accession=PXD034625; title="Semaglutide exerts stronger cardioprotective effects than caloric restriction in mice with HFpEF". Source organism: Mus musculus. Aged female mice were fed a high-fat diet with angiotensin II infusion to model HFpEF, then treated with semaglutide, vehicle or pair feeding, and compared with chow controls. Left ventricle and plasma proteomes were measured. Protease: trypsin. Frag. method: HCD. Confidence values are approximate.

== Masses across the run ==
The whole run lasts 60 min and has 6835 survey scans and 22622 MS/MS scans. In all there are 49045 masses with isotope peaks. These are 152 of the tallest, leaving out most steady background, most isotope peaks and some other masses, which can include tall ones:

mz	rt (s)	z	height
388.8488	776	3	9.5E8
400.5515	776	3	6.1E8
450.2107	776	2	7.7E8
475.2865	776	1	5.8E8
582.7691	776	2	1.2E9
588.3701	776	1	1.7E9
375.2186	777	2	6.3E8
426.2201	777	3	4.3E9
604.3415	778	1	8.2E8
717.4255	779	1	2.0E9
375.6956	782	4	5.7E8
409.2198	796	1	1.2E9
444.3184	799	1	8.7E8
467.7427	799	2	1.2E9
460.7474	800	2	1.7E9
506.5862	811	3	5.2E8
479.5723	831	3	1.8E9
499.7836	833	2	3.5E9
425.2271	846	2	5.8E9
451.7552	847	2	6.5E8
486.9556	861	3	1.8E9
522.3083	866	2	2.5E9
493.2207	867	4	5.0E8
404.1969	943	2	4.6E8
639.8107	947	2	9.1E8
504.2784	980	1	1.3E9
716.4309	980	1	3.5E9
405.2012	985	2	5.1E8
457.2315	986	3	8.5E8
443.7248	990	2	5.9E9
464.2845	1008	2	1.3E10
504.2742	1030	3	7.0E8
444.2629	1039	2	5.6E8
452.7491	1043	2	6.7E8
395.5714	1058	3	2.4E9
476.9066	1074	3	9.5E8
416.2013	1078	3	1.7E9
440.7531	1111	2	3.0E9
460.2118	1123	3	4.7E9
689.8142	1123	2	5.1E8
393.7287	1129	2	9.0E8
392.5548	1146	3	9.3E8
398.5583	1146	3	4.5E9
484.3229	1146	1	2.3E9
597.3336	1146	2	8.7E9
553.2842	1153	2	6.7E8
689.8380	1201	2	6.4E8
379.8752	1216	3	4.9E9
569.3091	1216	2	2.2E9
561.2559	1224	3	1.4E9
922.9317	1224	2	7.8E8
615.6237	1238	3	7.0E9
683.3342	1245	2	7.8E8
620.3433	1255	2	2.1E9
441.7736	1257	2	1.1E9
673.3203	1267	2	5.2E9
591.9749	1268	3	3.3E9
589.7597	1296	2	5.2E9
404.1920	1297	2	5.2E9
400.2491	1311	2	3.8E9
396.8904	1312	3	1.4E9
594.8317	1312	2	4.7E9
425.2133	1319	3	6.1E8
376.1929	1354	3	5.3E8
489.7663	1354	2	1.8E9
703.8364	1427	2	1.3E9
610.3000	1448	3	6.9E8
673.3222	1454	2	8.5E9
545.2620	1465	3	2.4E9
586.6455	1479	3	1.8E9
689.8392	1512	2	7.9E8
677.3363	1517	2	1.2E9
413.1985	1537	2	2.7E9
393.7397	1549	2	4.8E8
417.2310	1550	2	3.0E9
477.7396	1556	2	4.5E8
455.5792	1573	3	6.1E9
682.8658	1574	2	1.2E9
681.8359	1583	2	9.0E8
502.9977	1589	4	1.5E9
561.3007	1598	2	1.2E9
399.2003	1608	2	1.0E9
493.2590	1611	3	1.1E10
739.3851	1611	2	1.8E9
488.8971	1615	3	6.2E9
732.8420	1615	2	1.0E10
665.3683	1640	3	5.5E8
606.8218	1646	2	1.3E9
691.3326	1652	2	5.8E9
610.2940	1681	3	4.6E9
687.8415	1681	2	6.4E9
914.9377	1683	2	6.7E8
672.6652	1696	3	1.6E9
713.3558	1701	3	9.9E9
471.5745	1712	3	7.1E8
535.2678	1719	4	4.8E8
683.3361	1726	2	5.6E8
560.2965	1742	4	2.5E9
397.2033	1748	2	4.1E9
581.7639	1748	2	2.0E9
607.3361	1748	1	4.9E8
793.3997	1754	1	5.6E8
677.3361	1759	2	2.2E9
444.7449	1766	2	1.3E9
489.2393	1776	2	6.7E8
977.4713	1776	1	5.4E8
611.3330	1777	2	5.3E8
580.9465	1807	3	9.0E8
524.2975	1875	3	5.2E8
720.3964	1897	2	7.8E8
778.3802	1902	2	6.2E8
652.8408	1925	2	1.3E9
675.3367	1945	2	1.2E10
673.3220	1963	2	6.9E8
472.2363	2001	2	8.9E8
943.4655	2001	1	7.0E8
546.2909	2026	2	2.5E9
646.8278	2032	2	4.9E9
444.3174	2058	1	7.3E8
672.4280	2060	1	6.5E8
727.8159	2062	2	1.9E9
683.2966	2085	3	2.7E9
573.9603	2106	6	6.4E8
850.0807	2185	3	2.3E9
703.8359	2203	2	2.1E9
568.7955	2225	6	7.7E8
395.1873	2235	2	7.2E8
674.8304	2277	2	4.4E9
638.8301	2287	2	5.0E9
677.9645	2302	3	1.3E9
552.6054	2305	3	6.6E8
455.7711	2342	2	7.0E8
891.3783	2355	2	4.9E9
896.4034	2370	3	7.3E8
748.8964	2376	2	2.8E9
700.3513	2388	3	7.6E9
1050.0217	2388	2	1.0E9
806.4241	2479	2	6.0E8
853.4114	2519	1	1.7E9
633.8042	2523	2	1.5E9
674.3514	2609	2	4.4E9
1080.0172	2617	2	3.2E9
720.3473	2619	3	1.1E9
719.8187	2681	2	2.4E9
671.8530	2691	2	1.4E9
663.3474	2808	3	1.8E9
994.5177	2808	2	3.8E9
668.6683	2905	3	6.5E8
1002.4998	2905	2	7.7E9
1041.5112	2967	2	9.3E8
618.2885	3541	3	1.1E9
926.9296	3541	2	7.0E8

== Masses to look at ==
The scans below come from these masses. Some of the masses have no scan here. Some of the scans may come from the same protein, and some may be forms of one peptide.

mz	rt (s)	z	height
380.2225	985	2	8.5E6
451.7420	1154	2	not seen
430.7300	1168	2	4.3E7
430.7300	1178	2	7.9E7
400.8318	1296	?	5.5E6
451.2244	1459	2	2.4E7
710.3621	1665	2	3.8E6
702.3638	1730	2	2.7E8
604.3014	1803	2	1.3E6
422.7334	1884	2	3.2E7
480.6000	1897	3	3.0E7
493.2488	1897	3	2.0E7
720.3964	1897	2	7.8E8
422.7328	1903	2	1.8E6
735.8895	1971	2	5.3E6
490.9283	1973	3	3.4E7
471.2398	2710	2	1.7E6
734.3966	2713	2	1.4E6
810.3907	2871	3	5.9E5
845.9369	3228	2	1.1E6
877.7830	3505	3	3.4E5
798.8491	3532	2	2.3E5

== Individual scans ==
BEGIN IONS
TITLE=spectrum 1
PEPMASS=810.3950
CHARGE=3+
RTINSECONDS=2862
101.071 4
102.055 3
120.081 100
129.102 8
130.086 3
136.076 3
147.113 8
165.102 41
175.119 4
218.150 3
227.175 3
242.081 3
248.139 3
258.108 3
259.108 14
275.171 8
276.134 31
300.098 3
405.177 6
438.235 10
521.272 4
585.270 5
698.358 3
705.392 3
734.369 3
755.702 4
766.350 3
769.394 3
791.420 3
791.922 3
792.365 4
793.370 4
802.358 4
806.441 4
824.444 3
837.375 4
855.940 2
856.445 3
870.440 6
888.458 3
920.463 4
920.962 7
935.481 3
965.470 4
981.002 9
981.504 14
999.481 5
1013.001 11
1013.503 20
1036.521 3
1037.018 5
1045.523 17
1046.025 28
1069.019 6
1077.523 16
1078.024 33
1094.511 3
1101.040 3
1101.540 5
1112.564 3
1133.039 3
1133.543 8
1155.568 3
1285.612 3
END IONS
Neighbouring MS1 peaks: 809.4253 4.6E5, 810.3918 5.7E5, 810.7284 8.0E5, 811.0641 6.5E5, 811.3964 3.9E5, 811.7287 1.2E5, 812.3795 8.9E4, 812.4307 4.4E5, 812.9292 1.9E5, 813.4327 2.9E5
Assignment: FQEGQEEERLALETALM(ox)YGAK (almost certain, 99%)
Source protein: Coagulation factor XIII A chain (F13a1, Q8BH61)
Assignments: [(120.081, "imm. F"), (1078.024, "y19++ isotope"), (276.134, "b2+"), (1046.025, "y19-CH4SO++ isotope"), (1013.503, "y18++ isotope"), (1045.523, "y19-CH4SO++"), (1077.523, "y19++"), (981.504, "y18-CH4SO++ isotope"), (259.108, "b2-NH3+"), (1013.001, "y18++"), (438.235, "y4+"), (981.002, "y18-CH4SO++"), (147.113, "y1+"), (129.102, "y1-H2O+"), (275.171, "y3+"), (920.962, "y16++ isotope"), (870.440, "y8+"), (405.177, "b3+"), (585.270, "y5+"), (999.481, "y9+"), (101.071, "imm. Q"), (521.272, "y5-CH4SO+"), (920.463, "y16++"), (806.441, "y8-CH4SO+"), (136.076, "imm. Y"), (258.108, "int(QE)"), (791.922, "y14++ isotope"), (698.358, "y6+"), (935.481, "y9-CH4SO+"), (769.394, "y7+"), (856.445, "y15++ isotope"), (218.150, "y2+"), (102.055, "imm. E"), (888.458, "y16-CH4SO++"), (705.392, "y7-CH4SO+"), (130.086, "y1-NH3+"), (791.420, "y14++"), (1112.564, "y10+"), (248.139, "a2+"), (855.940, "y15++")]

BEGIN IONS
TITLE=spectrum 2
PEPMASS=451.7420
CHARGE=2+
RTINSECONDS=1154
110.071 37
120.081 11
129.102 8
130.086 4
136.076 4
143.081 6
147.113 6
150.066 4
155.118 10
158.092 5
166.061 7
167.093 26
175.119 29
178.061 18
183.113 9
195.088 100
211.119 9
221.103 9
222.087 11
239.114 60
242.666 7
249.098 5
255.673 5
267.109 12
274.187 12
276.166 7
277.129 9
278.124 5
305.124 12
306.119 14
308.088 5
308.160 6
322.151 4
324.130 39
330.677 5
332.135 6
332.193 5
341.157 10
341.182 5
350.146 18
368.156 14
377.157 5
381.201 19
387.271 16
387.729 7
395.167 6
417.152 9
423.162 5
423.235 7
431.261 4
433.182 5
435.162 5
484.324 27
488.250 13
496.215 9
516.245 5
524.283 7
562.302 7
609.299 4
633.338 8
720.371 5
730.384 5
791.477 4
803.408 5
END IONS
Assignment: (+26)-VGSAMVNAK (less likely, 30%)
Source protein: Coagulation factor XIII A chain (F13a1, Q8BH61), if the peptide is right
Assignments: [(155.118, "a2+"), (183.113, "b2+"), (129.102, "y1-H2O+"), (633.338, "y6+"), (562.302, "y5+"), (147.113, "y1+"), (720.371, "y7+"), (332.193, "y3+"), (341.182, "b4+"), (431.261, "y4+"), (130.086, "y1-NH3+")]

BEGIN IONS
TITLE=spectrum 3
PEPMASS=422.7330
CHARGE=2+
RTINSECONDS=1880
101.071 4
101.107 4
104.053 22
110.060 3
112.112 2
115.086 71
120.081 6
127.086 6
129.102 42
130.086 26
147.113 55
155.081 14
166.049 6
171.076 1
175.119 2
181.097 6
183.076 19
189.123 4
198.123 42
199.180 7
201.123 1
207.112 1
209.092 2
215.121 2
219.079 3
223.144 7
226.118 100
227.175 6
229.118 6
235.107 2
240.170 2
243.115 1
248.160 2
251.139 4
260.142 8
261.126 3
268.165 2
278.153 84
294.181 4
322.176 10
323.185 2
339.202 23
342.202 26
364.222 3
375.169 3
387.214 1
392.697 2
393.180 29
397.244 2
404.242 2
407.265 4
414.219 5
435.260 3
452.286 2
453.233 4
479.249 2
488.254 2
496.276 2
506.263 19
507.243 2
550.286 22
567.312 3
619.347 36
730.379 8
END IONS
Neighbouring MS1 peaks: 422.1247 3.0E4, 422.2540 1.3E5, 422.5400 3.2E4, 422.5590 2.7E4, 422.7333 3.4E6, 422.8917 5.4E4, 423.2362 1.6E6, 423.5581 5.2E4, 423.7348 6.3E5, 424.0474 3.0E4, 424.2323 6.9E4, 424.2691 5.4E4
Assignment: QPLLDMK (more likely than not, 75%)
Assignments: [(226.118, "b2+"), (278.153, "y2+"), (147.113, "y1+"), (129.102, "y1-H2O+"), (198.123, "a2+"), (619.347, "y5+"), (393.180, "y3+"), (130.086, "y1-NH3+"), (342.202, "int(LLD)"), (339.202, "b3+"), (104.053, "imm. M"), (550.286, "b5-NH3+"), (506.263, "y4+"), (322.176, "b3-NH3+"), (260.142, "y2-H2O+"), (199.180, "int(LL-CO)"), (229.118, "int(LD)"), (227.175, "int(LL)"), (414.219, "precursor-NH3++"), (101.071, "a1+"), (101.107, "imm. K"), (567.312, "b5+"), (435.260, "b4-NH3+"), (375.169, "y3-H2O+"), (261.126, "y2-NH3+"), (452.286, "b4+"), (209.092, "b2-NH3+"), (488.254, "y4-H2O+"), (201.123, "int(LD-CO)")]

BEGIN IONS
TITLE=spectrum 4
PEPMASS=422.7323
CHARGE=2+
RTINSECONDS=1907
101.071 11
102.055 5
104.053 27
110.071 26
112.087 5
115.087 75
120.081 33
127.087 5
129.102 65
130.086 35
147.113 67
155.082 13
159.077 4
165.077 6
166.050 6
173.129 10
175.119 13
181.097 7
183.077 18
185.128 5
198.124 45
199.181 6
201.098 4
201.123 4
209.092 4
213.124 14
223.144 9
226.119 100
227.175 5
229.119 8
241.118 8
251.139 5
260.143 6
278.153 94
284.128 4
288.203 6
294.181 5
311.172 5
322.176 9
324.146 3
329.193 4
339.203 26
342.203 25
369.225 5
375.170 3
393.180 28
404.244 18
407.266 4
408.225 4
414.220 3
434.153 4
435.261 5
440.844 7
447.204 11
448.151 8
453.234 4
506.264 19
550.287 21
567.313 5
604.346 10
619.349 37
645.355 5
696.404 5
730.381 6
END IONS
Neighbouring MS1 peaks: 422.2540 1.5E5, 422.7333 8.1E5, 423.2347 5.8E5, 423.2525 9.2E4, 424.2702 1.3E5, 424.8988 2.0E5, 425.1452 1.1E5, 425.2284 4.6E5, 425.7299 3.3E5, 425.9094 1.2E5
Assignment: QPLLDMK (about even, 60%); QPLLMDK (less likely, 10%)
The peaks leave doubt about the order of one residue pair.
Assignments for the first candidate: [(226.119, "b2+"), (278.153, "y2+"), (147.113, "y1+"), (129.102, "y1-H2O+"), (198.124, "a2+"), (619.349, "y5+"), (130.086, "y1-NH3+"), (393.180, "y3+"), (104.053, "imm. M"), (339.203, "b3+"), (342.203, "int(LLD)"), (550.287, "b5-NH3+"), (506.264, "y4+"), (101.071, "a1+"), (322.176, "b3-NH3+"), (229.119, "int(LD)"), (199.181, "int(LL-CO)"), (260.143, "y2-H2O+"), (227.175, "int(LL)"), (435.261, "b4-NH3+"), (567.313, "b5+"), (209.092, "b2-NH3+"), (201.123, "int(LD-CO)"), (375.170, "y3-H2O+"), (414.220, "precursor-NH3++")]

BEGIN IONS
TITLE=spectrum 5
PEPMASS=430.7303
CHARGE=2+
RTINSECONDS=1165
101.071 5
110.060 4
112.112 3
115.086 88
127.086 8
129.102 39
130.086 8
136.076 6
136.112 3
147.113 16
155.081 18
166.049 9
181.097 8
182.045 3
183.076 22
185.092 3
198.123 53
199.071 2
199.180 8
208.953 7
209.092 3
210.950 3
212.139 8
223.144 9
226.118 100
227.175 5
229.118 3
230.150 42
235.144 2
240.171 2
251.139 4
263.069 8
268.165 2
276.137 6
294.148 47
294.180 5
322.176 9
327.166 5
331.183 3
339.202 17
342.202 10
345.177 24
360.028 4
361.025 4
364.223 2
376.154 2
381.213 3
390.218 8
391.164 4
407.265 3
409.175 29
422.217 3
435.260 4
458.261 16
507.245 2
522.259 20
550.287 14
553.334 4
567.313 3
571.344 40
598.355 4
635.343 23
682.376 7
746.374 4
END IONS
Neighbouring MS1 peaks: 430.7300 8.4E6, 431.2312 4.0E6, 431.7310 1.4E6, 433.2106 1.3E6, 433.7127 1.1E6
Assignment: QPLLDM(ox)K (more likely than not, 65%); QPLLM(ox)DK (less likely, 10%)
The peaks leave doubt about the order of one residue pair.
Assignments for the first candidate: [(226.118, "b2+"), (198.123, "a2+"), (294.148, "y2+"), (230.150, "y2-CH4SO+"), (571.344, "y5-CH4SO+"), (129.102, "y1-H2O+"), (409.175, "y3+"), (345.177, "y3-CH4SO+"), (635.343, "y5+"), (522.259, "y4+"), (339.202, "b3+"), (147.113, "y1+"), (458.261, "y4-CH4SO+"), (550.287, "b5-NH3+"), (342.202, "int(LLD)"), (322.176, "b3-NH3+"), (263.069, "int(DM(ox))"), (130.086, "y1-NH3+"), (199.180, "int(LL-CO)"), (276.137, "y2-H2O+"), (227.175, "int(LL)"), (101.071, "a1+"), (391.164, "y3-H2O+"), (435.260, "b4-NH3+"), (422.217, "precursor-NH3++"), (567.313, "b5+"), (229.118, "int(LD)"), (209.092, "b2-NH3+"), (376.154, "int(LDM(ox))")]

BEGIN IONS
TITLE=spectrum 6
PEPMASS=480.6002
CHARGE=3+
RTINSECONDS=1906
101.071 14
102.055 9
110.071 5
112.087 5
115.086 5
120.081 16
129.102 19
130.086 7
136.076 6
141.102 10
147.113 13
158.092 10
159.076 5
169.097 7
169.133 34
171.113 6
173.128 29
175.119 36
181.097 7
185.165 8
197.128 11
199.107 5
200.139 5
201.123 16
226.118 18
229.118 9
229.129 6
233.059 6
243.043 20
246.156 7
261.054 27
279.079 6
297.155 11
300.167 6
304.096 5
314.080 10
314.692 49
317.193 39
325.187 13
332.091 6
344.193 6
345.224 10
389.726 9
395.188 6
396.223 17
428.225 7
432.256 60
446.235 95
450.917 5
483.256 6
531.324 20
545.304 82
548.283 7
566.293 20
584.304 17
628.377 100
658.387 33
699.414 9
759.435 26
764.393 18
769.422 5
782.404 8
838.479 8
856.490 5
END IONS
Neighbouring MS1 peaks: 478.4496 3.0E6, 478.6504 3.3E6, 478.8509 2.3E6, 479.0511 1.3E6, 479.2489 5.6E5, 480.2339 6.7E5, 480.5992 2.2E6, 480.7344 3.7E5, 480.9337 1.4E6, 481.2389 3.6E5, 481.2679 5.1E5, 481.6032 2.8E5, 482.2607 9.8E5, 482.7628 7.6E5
Assignment: APQVSTPTLVEAAR (almost certain, 99%)
Source protein: Albumin (Alb, P07724)
Assignments: [(446.235, "y4+"), (545.304, "y5+"), (317.193, "y3+"), (175.119, "y1+"), (658.387, "y6+"), (759.435, "y7+"), (566.293, "b6-H2O+"), (226.118, "int(PQ)"), (764.393, "b8-H2O+"), (584.304, "b6+"), (396.223, "b4+"), (201.123, "int(VE-CO)"), (101.071, "imm. Q"), (325.187, "int(PQV)"), (297.155, "b3+"), (141.102, "a2+"), (158.092, "y1-NH3+"), (229.118, "int(VE)"), (102.055, "imm. E"), (782.404, "b8+"), (838.479, "y8-H2O+"), (181.097, "int(TP-H2O)"), (169.097, "b2+"), (428.225, "y4-H2O+"), (246.156, "y2+"), (229.129, "y2-NH3+"), (483.256, "b5+"), (300.167, "y3-NH3+"), (171.113, "int(TP-CO)"), (199.107, "int(TP)"), (112.087, "imm. R-NH3"), (856.490, "y8+")]

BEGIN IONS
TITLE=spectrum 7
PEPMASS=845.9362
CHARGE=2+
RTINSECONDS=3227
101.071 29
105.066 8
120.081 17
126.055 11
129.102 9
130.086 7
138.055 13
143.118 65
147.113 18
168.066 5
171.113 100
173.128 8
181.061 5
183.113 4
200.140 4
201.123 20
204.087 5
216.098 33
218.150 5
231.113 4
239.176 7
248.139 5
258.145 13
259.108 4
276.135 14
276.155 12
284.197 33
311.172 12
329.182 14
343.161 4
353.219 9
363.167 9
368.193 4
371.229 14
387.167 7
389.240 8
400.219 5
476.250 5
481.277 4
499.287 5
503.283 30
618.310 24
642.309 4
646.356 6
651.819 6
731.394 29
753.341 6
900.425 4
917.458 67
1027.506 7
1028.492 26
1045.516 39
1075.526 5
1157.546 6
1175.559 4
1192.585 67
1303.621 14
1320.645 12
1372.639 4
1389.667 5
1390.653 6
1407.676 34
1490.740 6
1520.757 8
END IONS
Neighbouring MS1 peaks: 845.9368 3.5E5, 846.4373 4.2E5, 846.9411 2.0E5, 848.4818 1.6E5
Assignment: AVLSQFQADLDNLEK (almost certain, 99%)
Source protein: Polyunsaturated fatty acid lipoxygenase ALOX12 (Alox12, P39655)
Assignments: [(171.113, "b2+"), (1192.585, "y10+"), (917.458, "y8+"), (143.118, "a2+"), (1045.516, "y9+"), (1407.676, "y12+"), (284.197, "b3+"), (216.098, "int(SQ)"), (503.283, "y4+"), (731.394, "y6+"), (101.071, "imm. Q"), (1028.492, "y9-NH3+"), (618.310, "y5+"), (201.123, "int(LS)"), (147.113, "y1+"), (120.081, "imm. F"), (1303.621, "y11-NH3+"), (329.182, "int(LSQ)"), (276.135, "int(QF)"), (371.229, "b4+"), (258.145, "y2-H2O+"), (311.172, "int(LSQ-H2O)"), (1320.645, "y11+"), (276.155, "y2+"), (363.167, "int(SQF)"), (129.102, "y1-H2O+"), (353.219, "b4-H2O+"), (1520.757, "y13+"), (389.240, "y3+"), (173.128, "int(LS-CO)"), (130.086, "y1-NH3+"), (1027.506, "y9-H2O+"), (1390.653, "y12-NH3+"), (646.356, "b6+"), (651.819, "y11-H2O++"), (499.287, "b5+"), (476.250, "int(LSQF)"), (248.139, "int(QF-CO)"), (1389.667, "y12-H2O+"), (900.425, "y8-NH3+"), (343.161, "int(LDN)"), (1175.559, "y10-NH3+"), (481.277, "b5-H2O+"), (183.113, "int(LS-H2O)")]

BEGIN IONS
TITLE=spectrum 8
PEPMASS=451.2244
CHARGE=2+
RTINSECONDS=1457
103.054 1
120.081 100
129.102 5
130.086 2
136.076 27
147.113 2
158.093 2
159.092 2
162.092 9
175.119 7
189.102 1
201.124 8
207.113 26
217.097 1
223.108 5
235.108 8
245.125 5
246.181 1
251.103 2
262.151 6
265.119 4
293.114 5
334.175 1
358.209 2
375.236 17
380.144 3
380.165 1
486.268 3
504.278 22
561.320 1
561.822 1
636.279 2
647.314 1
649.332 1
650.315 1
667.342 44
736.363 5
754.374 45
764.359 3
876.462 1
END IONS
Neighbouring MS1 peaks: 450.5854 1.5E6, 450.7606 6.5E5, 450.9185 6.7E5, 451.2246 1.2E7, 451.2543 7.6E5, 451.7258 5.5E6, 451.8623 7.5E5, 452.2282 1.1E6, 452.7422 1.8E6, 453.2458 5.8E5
Assignment: FSYEISR (almost certain, 99%)
Source protein: Albumin superfamily member 1 (Albfm1, F8VQ07)
Assignments: [(120.081, "imm. F"), (754.374, "y6+"), (667.342, "y5+"), (136.076, "imm. Y"), (207.113, "a2+"), (504.278, "y4+"), (375.236, "y3+"), (201.124, "int(IS)"), (235.108, "b2+"), (175.119, "y1+"), (262.151, "y2+"), (293.114, "int(YE)"), (736.363, "y6-H2O+"), (223.108, "int(SY-CO)"), (245.125, "y2-NH3+"), (265.119, "int(YE-CO)"), (486.268, "y4-H2O+"), (380.144, "int(SYE)"), (358.209, "y3-NH3+"), (251.103, "int(SY)"), (158.093, "y1-NH3+"), (217.097, "b2-H2O+"), (649.332, "y5-H2O+"), (650.315, "y5-NH3+"), (380.165, "b3-H2O+"), (334.175, "y5++")]

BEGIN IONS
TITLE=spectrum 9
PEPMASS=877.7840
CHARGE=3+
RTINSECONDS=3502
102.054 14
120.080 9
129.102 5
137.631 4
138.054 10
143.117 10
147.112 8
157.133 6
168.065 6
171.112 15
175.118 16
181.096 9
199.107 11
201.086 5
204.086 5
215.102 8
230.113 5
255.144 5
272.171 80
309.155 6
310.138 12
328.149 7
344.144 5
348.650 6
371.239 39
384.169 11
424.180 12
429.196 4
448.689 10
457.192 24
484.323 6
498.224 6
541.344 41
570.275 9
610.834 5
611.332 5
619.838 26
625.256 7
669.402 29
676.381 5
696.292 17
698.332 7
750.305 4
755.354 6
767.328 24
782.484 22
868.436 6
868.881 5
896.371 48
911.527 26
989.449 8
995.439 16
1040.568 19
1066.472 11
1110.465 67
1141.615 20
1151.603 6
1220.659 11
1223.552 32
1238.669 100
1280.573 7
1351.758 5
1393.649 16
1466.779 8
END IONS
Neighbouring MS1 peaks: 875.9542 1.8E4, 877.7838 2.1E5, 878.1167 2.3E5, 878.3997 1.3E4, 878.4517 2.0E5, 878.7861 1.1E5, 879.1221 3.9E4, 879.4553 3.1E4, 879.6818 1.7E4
Assignment: AVPPNNSN(deam)AAEVDLPTEELQGLVPR (less likely, 35%); AVPPNN(deam)SNAAEVDLPTEELQGLVPR (less likely, 30%); AVPPN(deam)NSNAAEVDLPTEELQGLVPR (less likely, 30%)
The fragments leave the site open.
Source protein: Coagulation factor XIII A chain (F13a1, Q8BH61)
Assignments for the first candidate: [(1238.669, "y11+"), (272.171, "y2+"), (541.344, "y5+"), (371.239, "y3+"), (669.402, "y6+"), (619.838, "y11++"), (911.527, "y8+"), (457.192, "int(PTEE)"), (782.484, "y7+"), (1141.615, "y10+"), (1040.568, "y9+"), (1393.649, "b14+"), (175.118, "y1+"), (171.112, "b2+"), (102.054, "imm. E"), (310.138, "int(PTE-H2O)"), (1220.659, "y11-H2O+"), (199.107, "int(PT)"), (1066.472, "b11+"), (143.117, "a2+"), (570.275, "int(PTEEL)"), (181.096, "int(PT-H2O)"), (215.102, "int(VD)"), (1466.779, "y13+"), (698.332, "int(PTEELQ)"), (328.149, "int(PTE)"), (625.256, "int(PPNNSN(deam))"), (1280.573, "b13+"), (484.323, "y4+"), (309.155, "int(PPN)"), (611.332, "y11-H2O++ isotope"), (255.144, "y2-NH3+"), (201.086, "int(AE)"), (344.144, "int(EVD)"), (1351.758, "y12+"), (610.834, "y11-H2O++"), (676.381, "y12++")]

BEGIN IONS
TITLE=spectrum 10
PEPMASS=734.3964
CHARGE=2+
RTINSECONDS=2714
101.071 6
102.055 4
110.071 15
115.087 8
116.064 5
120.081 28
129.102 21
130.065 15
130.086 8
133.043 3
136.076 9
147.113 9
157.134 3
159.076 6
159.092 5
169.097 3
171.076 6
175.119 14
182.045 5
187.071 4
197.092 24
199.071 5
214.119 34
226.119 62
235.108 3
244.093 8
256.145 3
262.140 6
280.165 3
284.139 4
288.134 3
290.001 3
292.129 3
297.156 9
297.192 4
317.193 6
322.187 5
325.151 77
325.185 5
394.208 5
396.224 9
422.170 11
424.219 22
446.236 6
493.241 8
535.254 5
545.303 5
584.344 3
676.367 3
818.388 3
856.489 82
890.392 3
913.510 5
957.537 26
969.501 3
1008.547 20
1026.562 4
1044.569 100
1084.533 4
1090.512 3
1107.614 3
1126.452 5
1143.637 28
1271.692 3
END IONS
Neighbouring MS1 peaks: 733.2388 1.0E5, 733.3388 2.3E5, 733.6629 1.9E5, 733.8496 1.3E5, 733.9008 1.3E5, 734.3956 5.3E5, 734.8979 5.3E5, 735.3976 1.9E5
Relative to scan 6, the neutral mass is about 28.00 Da heavier. Shared peaks include that scan's y1+, y3+, y4+, y5+ and y8+. Moved by the same mass: that scan's b2+ to 197.092, b3+ to 325.151, b4+ to 424.219.
Assignment: (fo)-APQVSTPTLVEAAR (highly likely, 85%)
Source protein: Albumin (Alb, P07724)
Assignments: [(1044.569, "y10+"), (856.489, "y8+"), (325.151, "b3+"), (226.119, "int(PQ)"), (1143.637, "y11+"), (957.537, "y9+"), (197.092, "b2+"), (424.219, "b4+"), (175.119, "y1+"), (297.156, "a3+"), (396.224, "a4+"), (493.241, "b5-H2O+"), (317.193, "y3+"), (446.236, "y4+"), (101.071, "imm. Q"), (545.303, "y5+"), (325.185, "int(PQV)"), (1026.562, "y10-H2O+"), (102.055, "imm. E"), (1271.692, "y12+"), (169.097, "a2+"), (676.367, "y13-NH3++")]

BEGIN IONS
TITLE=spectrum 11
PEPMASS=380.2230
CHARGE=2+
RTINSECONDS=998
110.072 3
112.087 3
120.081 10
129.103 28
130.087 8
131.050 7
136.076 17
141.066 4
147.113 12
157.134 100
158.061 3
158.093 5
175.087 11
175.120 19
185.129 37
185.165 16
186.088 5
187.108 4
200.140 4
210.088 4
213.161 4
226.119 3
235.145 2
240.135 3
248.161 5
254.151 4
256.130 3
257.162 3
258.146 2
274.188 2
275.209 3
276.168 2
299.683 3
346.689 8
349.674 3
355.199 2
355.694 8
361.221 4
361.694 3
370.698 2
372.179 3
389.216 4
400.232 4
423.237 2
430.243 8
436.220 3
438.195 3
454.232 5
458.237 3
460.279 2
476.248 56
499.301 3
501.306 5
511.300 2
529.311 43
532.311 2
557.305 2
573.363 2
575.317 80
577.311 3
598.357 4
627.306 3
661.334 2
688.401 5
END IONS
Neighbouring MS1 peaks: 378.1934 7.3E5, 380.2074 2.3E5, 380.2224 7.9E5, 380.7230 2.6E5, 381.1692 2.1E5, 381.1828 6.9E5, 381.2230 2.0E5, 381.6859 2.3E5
Assignment: ALVSS(fo)VR (about even, 45%); ALVS(fo)SVR (about even, 45%)
The fragments leave the site open.
Source protein: Albumin (Alb, P07724)
Assignments for the first candidate: [(157.134, "a2+"), (575.317, "y5+"), (476.248, "y4+"), (185.129, "b2+"), (175.120, "y1+"), (185.165, "int(LV-CO)"), (688.401, "y6+"), (158.093, "y1-NH3+"), (213.161, "int(LV)"), (187.108, "int(VS)"), (389.216, "y3+"), (112.087, "imm. R-NH3"), (257.162, "y2-NH3+"), (458.237, "y4-H2O+"), (274.188, "y2+"), (557.305, "y5-H2O+")]

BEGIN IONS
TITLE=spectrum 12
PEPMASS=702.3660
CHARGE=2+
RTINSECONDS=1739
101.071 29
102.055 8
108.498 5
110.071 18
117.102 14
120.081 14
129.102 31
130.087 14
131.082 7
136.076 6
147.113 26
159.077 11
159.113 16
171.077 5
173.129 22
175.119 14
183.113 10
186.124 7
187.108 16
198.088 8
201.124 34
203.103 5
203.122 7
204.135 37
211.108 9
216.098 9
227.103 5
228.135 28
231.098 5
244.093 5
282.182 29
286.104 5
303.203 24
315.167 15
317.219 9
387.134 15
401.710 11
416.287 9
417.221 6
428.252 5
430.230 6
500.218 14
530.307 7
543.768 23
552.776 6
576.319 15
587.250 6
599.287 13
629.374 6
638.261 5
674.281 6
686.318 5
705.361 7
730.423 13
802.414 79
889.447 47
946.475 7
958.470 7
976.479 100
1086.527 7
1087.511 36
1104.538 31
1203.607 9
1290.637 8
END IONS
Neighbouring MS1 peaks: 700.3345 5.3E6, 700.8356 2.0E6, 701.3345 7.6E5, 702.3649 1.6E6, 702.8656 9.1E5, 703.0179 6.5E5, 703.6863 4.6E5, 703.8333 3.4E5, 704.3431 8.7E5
Assignment: LSVQSSPEC(cam)IVGK (almost certain, 99%)
Source protein: Coagulation factor XIII A chain (F13a1, Q8BH61)
Assignments: [(976.479, "y9+"), (802.414, "y7+"), (889.447, "y8+"), (204.135, "y2+"), (1087.511, "y10-NH3+"), (201.124, "b2+"), (129.102, "y1-H2O+"), (1104.538, "y10+"), (101.071, "imm. Q"), (282.182, "b3-H2O+"), (228.135, "int(VQ)"), (147.113, "y1+"), (303.203, "y3+"), (543.768, "y10-H2O++"), (173.129, "a2+"), (187.108, "y2-NH3+"), (315.167, "int(SVQ)"), (387.134, "int(PEC(cam))"), (576.319, "y5+"), (500.218, "int(PEC(cam)I)"), (130.087, "y1-NH3+"), (599.287, "int(PEC(cam)IV)"), (401.710, "y7++"), (183.113, "b2-H2O+"), (416.287, "y4+"), (1203.607, "y11+"), (216.098, "int(QS)"), (1290.637, "y12+"), (198.088, "int(QS-H2O)"), (102.055, "imm. E"), (705.361, "y6+"), (1086.527, "y10-H2O+"), (958.470, "y9-H2O+"), (186.124, "y2-H2O+"), (552.776, "y10++"), (428.252, "b4+"), (227.103, "int(PE)")]

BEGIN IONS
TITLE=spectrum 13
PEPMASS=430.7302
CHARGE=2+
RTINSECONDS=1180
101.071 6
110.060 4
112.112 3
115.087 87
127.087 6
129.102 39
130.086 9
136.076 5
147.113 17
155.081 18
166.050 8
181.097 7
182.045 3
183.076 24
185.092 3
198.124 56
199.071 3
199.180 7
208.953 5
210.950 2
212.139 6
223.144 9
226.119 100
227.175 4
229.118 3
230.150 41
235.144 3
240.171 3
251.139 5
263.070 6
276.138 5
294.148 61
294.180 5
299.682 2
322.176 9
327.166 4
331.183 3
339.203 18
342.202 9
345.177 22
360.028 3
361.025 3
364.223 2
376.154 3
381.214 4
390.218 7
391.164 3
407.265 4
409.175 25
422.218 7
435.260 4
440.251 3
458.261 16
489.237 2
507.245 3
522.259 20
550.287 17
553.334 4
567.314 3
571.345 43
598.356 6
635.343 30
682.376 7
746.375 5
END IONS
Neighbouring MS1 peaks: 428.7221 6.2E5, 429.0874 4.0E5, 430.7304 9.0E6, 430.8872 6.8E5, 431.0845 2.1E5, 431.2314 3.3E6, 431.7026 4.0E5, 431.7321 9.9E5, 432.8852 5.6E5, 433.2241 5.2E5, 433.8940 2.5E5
Assignment: QPLLDM(ox)K (about even, 60%); QPLLM(ox)DK (less likely, 15%)
The peaks leave doubt about the order of one residue pair.
Assignments for the first candidate: [(226.119, "b2+"), (294.148, "y2+"), (198.124, "a2+"), (571.345, "y5-CH4SO+"), (230.150, "y2-CH4SO+"), (129.102, "y1-H2O+"), (635.343, "y5+"), (409.175, "y3+"), (345.177, "y3-CH4SO+"), (522.259, "y4+"), (339.203, "b3+"), (550.287, "b5-NH3+"), (147.113, "y1+"), (458.261, "y4-CH4SO+"), (322.176, "b3-NH3+"), (130.086, "y1-NH3+"), (342.202, "int(LLD)"), (199.180, "int(LL-CO)"), (422.218, "precursor-NH3++"), (101.071, "a1+"), (263.070, "int(DM(ox))"), (276.138, "y2-H2O+"), (227.175, "int(LL)"), (435.260, "b4-NH3+"), (229.118, "int(LD)"), (391.164, "y3-H2O+"), (376.154, "int(LDM(ox))"), (567.314, "b5+"), (489.237, "int(LLDM(ox))")]

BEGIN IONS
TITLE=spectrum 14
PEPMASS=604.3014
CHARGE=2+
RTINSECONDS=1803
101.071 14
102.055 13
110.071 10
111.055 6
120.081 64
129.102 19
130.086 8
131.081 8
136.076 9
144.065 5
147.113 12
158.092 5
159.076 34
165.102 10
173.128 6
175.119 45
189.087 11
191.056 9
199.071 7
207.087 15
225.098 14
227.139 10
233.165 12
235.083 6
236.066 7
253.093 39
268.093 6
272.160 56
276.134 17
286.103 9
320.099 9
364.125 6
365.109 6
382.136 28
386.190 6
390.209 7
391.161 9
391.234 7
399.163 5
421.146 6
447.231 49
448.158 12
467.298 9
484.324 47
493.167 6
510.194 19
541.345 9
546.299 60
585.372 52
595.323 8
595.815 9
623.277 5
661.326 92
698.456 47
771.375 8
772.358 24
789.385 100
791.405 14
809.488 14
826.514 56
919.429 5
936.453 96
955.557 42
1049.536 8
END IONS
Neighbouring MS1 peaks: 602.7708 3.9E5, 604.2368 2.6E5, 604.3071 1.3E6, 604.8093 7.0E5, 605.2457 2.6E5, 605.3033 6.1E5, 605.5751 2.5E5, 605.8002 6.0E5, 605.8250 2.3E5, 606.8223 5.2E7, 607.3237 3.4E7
Assignment: TGLFQDVGSQR (highly likely, 90%)
Source protein: Adhesion G-protein coupled receptor G6 (Adgrg6, Q6F3F9)
Assignments: [(789.385, "y7+"), (936.453, "y8+"), (661.326, "y6+"), (120.081, "imm. F"), (546.299, "y5+"), (272.160, "b3+"), (447.231, "y4+"), (175.119, "y1+"), (159.076, "b2+"), (772.358, "y7-NH3+"), (276.134, "int(FQ)"), (101.071, "imm. Q"), (391.161, "int(FQD)"), (131.081, "a2+"), (771.375, "y7-H2O+"), (1049.536, "y9+"), (390.209, "y3+"), (386.190, "y7-H2O++"), (919.429, "y8-NH3+"), (158.092, "y1-NH3+")]

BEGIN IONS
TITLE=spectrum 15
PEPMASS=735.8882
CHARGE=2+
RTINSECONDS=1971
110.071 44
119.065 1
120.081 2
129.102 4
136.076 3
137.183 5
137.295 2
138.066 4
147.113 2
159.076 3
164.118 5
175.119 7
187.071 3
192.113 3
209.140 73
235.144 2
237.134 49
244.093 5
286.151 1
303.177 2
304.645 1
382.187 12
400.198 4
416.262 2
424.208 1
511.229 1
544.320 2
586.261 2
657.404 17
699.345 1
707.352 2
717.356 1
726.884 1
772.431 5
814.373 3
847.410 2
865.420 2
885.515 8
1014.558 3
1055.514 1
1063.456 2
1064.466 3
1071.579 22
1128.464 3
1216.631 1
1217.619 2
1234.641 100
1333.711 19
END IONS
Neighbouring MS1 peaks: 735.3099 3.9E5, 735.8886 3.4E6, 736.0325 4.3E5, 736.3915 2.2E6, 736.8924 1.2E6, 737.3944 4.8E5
Assignment: HVYGELDLQIQR (almost certain, 99%)
Source protein: Coagulation factor XIII A chain (F13a1, Q8BH61)
Assignments: [(1234.641, "y10+"), (209.140, "a2+"), (237.134, "b2+"), (110.071, "imm. H"), (1071.579, "y9+"), (1333.711, "y11+"), (657.404, "y5+"), (382.187, "b3-H2O+"), (885.515, "y7+"), (175.119, "y1+"), (772.431, "y6+"), (400.198, "b3+"), (1014.558, "y8+"), (187.071, "int(GE)"), (159.076, "int(GE-CO)"), (814.373, "b7+"), (136.076, "imm. Y"), (586.261, "b5+"), (1217.619, "y10-NH3+"), (544.320, "y4+"), (416.262, "y3+"), (303.177, "y2+"), (1055.514, "b9+"), (726.884, "precursor-H2O++"), (1216.631, "y10-H2O+"), (699.345, "b6+"), (286.151, "y2-NH3+")]

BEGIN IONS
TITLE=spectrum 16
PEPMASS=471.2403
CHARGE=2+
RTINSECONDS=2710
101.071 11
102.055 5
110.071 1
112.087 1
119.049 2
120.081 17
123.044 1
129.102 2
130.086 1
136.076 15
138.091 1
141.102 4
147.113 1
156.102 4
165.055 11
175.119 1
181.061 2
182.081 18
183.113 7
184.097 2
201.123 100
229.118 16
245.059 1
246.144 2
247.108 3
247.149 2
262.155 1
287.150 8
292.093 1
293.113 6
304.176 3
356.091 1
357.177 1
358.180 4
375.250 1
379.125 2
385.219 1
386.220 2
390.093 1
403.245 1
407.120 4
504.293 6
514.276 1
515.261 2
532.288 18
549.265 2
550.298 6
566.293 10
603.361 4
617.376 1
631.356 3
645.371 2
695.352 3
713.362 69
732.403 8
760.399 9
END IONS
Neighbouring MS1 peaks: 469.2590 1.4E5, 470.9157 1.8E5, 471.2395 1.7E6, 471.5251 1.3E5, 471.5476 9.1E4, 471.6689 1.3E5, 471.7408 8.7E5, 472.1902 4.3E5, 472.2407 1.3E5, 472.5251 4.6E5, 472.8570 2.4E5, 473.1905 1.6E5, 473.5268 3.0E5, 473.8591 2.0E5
Assignment: DLFRVEY (almost certain, 98%)
Source protein: Coagulation factor XIII A chain (F13a1, Q8BH61)
Assignments: [(201.123, "a2+"), (713.362, "y5+"), (182.081, "y1+"), (532.288, "b4+"), (120.081, "imm. F"), (229.118, "b2+"), (136.076, "imm. Y"), (566.293, "y4+"), (760.399, "b6+"), (732.403, "a6+"), (504.293, "a4+"), (293.113, "y2-H2O+"), (102.055, "imm. E"), (358.180, "b3-H2O+"), (603.361, "a5+"), (304.176, "int(FR)"), (695.352, "y5-H2O+"), (631.356, "b5+"), (515.261, "b4-NH3+"), (549.265, "y4-NH3+"), (112.087, "imm. R-NH3"), (403.245, "int(FRV)"), (385.219, "int(RVE)"), (514.276, "b4-H2O+")]

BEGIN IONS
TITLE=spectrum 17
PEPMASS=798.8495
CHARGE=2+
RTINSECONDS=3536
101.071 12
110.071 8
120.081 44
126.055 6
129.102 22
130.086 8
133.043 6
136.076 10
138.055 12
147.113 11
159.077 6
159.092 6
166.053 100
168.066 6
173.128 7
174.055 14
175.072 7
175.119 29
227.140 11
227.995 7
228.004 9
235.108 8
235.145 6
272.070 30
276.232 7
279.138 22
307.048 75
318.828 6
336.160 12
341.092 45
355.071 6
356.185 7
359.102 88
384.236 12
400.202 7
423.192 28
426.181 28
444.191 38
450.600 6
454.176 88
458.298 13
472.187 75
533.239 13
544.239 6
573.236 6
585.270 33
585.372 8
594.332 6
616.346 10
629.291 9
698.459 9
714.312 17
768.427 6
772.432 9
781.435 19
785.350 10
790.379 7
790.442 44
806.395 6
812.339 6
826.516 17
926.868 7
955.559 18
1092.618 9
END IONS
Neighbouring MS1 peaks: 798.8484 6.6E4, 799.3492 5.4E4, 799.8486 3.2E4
Assignment: C(cam)Q(-nh3)SLLEASSSQSGLM(ox) (more likely than not, 75%)
Source protein: Albumin superfamily member 1 (Albfm1, F8VQ07), if the peptide is right
Assignments: [(166.053, "y1+"), (359.102, "b3+"), (454.176, "b4-H2O+"), (472.187, "b4+"), (341.092, "b3-H2O+"), (444.191, "a4+"), (585.270, "b5+"), (272.070, "b2+"), (423.192, "y4+"), (279.138, "y2+"), (714.312, "b6+"), (533.239, "y5-H2O+"), (336.160, "y3+"), (101.071, "imm. Q"), (785.350, "b7+"), (175.072, "int(SS)"), (159.077, "int(AS)"), (812.339, "y8+"), (133.043, "a1+")]

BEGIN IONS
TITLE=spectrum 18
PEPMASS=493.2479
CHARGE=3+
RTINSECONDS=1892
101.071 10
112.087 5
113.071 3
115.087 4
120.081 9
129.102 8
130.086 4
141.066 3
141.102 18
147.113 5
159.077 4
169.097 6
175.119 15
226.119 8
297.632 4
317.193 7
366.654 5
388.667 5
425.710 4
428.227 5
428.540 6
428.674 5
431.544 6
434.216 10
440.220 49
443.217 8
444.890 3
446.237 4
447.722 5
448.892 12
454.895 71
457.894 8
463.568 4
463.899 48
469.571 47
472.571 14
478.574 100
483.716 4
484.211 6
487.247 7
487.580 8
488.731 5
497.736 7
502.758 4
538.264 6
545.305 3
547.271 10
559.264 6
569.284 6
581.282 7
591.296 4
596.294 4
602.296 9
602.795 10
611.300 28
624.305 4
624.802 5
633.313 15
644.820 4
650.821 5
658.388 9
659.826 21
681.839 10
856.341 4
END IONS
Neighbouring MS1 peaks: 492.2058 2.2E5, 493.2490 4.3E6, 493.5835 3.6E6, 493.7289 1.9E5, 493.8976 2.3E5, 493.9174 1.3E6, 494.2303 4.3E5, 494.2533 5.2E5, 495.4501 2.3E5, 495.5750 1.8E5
Assignment: unidentified

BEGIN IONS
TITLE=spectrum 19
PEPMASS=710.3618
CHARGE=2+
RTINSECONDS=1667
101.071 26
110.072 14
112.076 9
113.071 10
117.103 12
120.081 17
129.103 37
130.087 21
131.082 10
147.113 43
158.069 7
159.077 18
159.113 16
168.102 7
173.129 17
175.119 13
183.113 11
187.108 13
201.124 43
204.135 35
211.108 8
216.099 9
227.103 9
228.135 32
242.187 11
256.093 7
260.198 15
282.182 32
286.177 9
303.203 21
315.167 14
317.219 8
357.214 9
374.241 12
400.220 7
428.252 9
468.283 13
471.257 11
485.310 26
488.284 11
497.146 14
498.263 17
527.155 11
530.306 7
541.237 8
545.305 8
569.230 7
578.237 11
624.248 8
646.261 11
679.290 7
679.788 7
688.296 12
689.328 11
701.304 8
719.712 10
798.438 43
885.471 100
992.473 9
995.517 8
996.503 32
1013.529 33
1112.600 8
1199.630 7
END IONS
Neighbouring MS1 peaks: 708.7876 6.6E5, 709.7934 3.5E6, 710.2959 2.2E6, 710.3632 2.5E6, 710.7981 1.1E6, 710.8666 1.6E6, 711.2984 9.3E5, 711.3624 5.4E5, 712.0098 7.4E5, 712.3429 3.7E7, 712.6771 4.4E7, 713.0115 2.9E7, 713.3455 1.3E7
Assignment: LSVQSSP(ox)EC(cam)IVGK (less likely, 35%)
Source protein: Coagulation factor XIII A chain (F13a1, Q8BH61), if the peptide is right
Assignments: [(147.113, "y1+"), (201.124, "b2+"), (129.103, "y1-H2O+"), (204.135, "y2+"), (282.182, "b3-H2O+"), (101.071, "imm. Q"), (130.087, "y1-NH3+"), (303.203, "y3+"), (173.129, "a2+"), (315.167, "int(SVQ)"), (187.108, "y2-NH3+"), (183.113, "b2-H2O+"), (428.252, "b4+"), (286.177, "y3-NH3+"), (992.473, "y9+")]

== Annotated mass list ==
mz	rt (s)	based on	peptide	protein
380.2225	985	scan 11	ALVSS(fo)VR (site uncertain)	Alb
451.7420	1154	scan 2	(+26)-VGSAMVNAK (only a guess)	F13a1, if the peptide is right
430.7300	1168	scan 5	QPLLDM(ox)K (uncertain)	-
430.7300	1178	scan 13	QPLLDM(ox)K (uncertain)	-
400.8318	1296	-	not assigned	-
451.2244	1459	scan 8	FSYEISR	Albfm1
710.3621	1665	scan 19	LSVQSSP(ox)EC(cam)IVGK (only a guess)	F13a1, if the peptide is right
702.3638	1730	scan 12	LSVQSSPEC(cam)IVGK	F13a1
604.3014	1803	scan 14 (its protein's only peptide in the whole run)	TGLFQDVGSQR	Adgrg6 (rests on one peptide)
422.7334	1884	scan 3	QPLLDMK (uncertain)	-
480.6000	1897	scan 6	APQVSTPTLVEAAR	Alb
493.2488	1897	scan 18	not assigned	-
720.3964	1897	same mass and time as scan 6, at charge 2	APQVSTPTLVEAAR	Alb
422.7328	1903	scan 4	QPLLDMK (uncertain)	-
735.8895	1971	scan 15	HVYGELDLQIQR	F13a1
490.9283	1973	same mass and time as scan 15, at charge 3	HVYGELDLQIQR	F13a1
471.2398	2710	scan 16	DLFRVEY	F13a1
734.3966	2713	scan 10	(fo)-APQVSTPTLVEAAR	Alb
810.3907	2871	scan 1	FQEGQEEERLALETALM(ox)YGAK	F13a1
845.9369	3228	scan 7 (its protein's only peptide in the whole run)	AVLSQFQADLDNLEK	Alox12 (rests on one peptide)
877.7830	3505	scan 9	AVPPNNSN(deam)AAEVDLPTEELQGLVPR (site uncertain)	F13a1
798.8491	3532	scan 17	C(cam)Q(-nh3)SLLEASSSQSGLM(ox) (uncertain)	Albfm1, if the peptide is right

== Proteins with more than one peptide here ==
- Scans 1, 9, 12, 15 and 16: 5 peptides of Coagulation factor XIII A chain (F13a1, Q8BH61). These scans cover residues 14-38, 98-104, 145-157, 484-504 and 717-728 of its 732 residues. Scans 2 and 19 may belong here too.
- Scans 6, 10 and 11: 2 peptides of Albumin (Alb, P07724). These scans cover residues 213-219 and 439-452 of its 608 residues.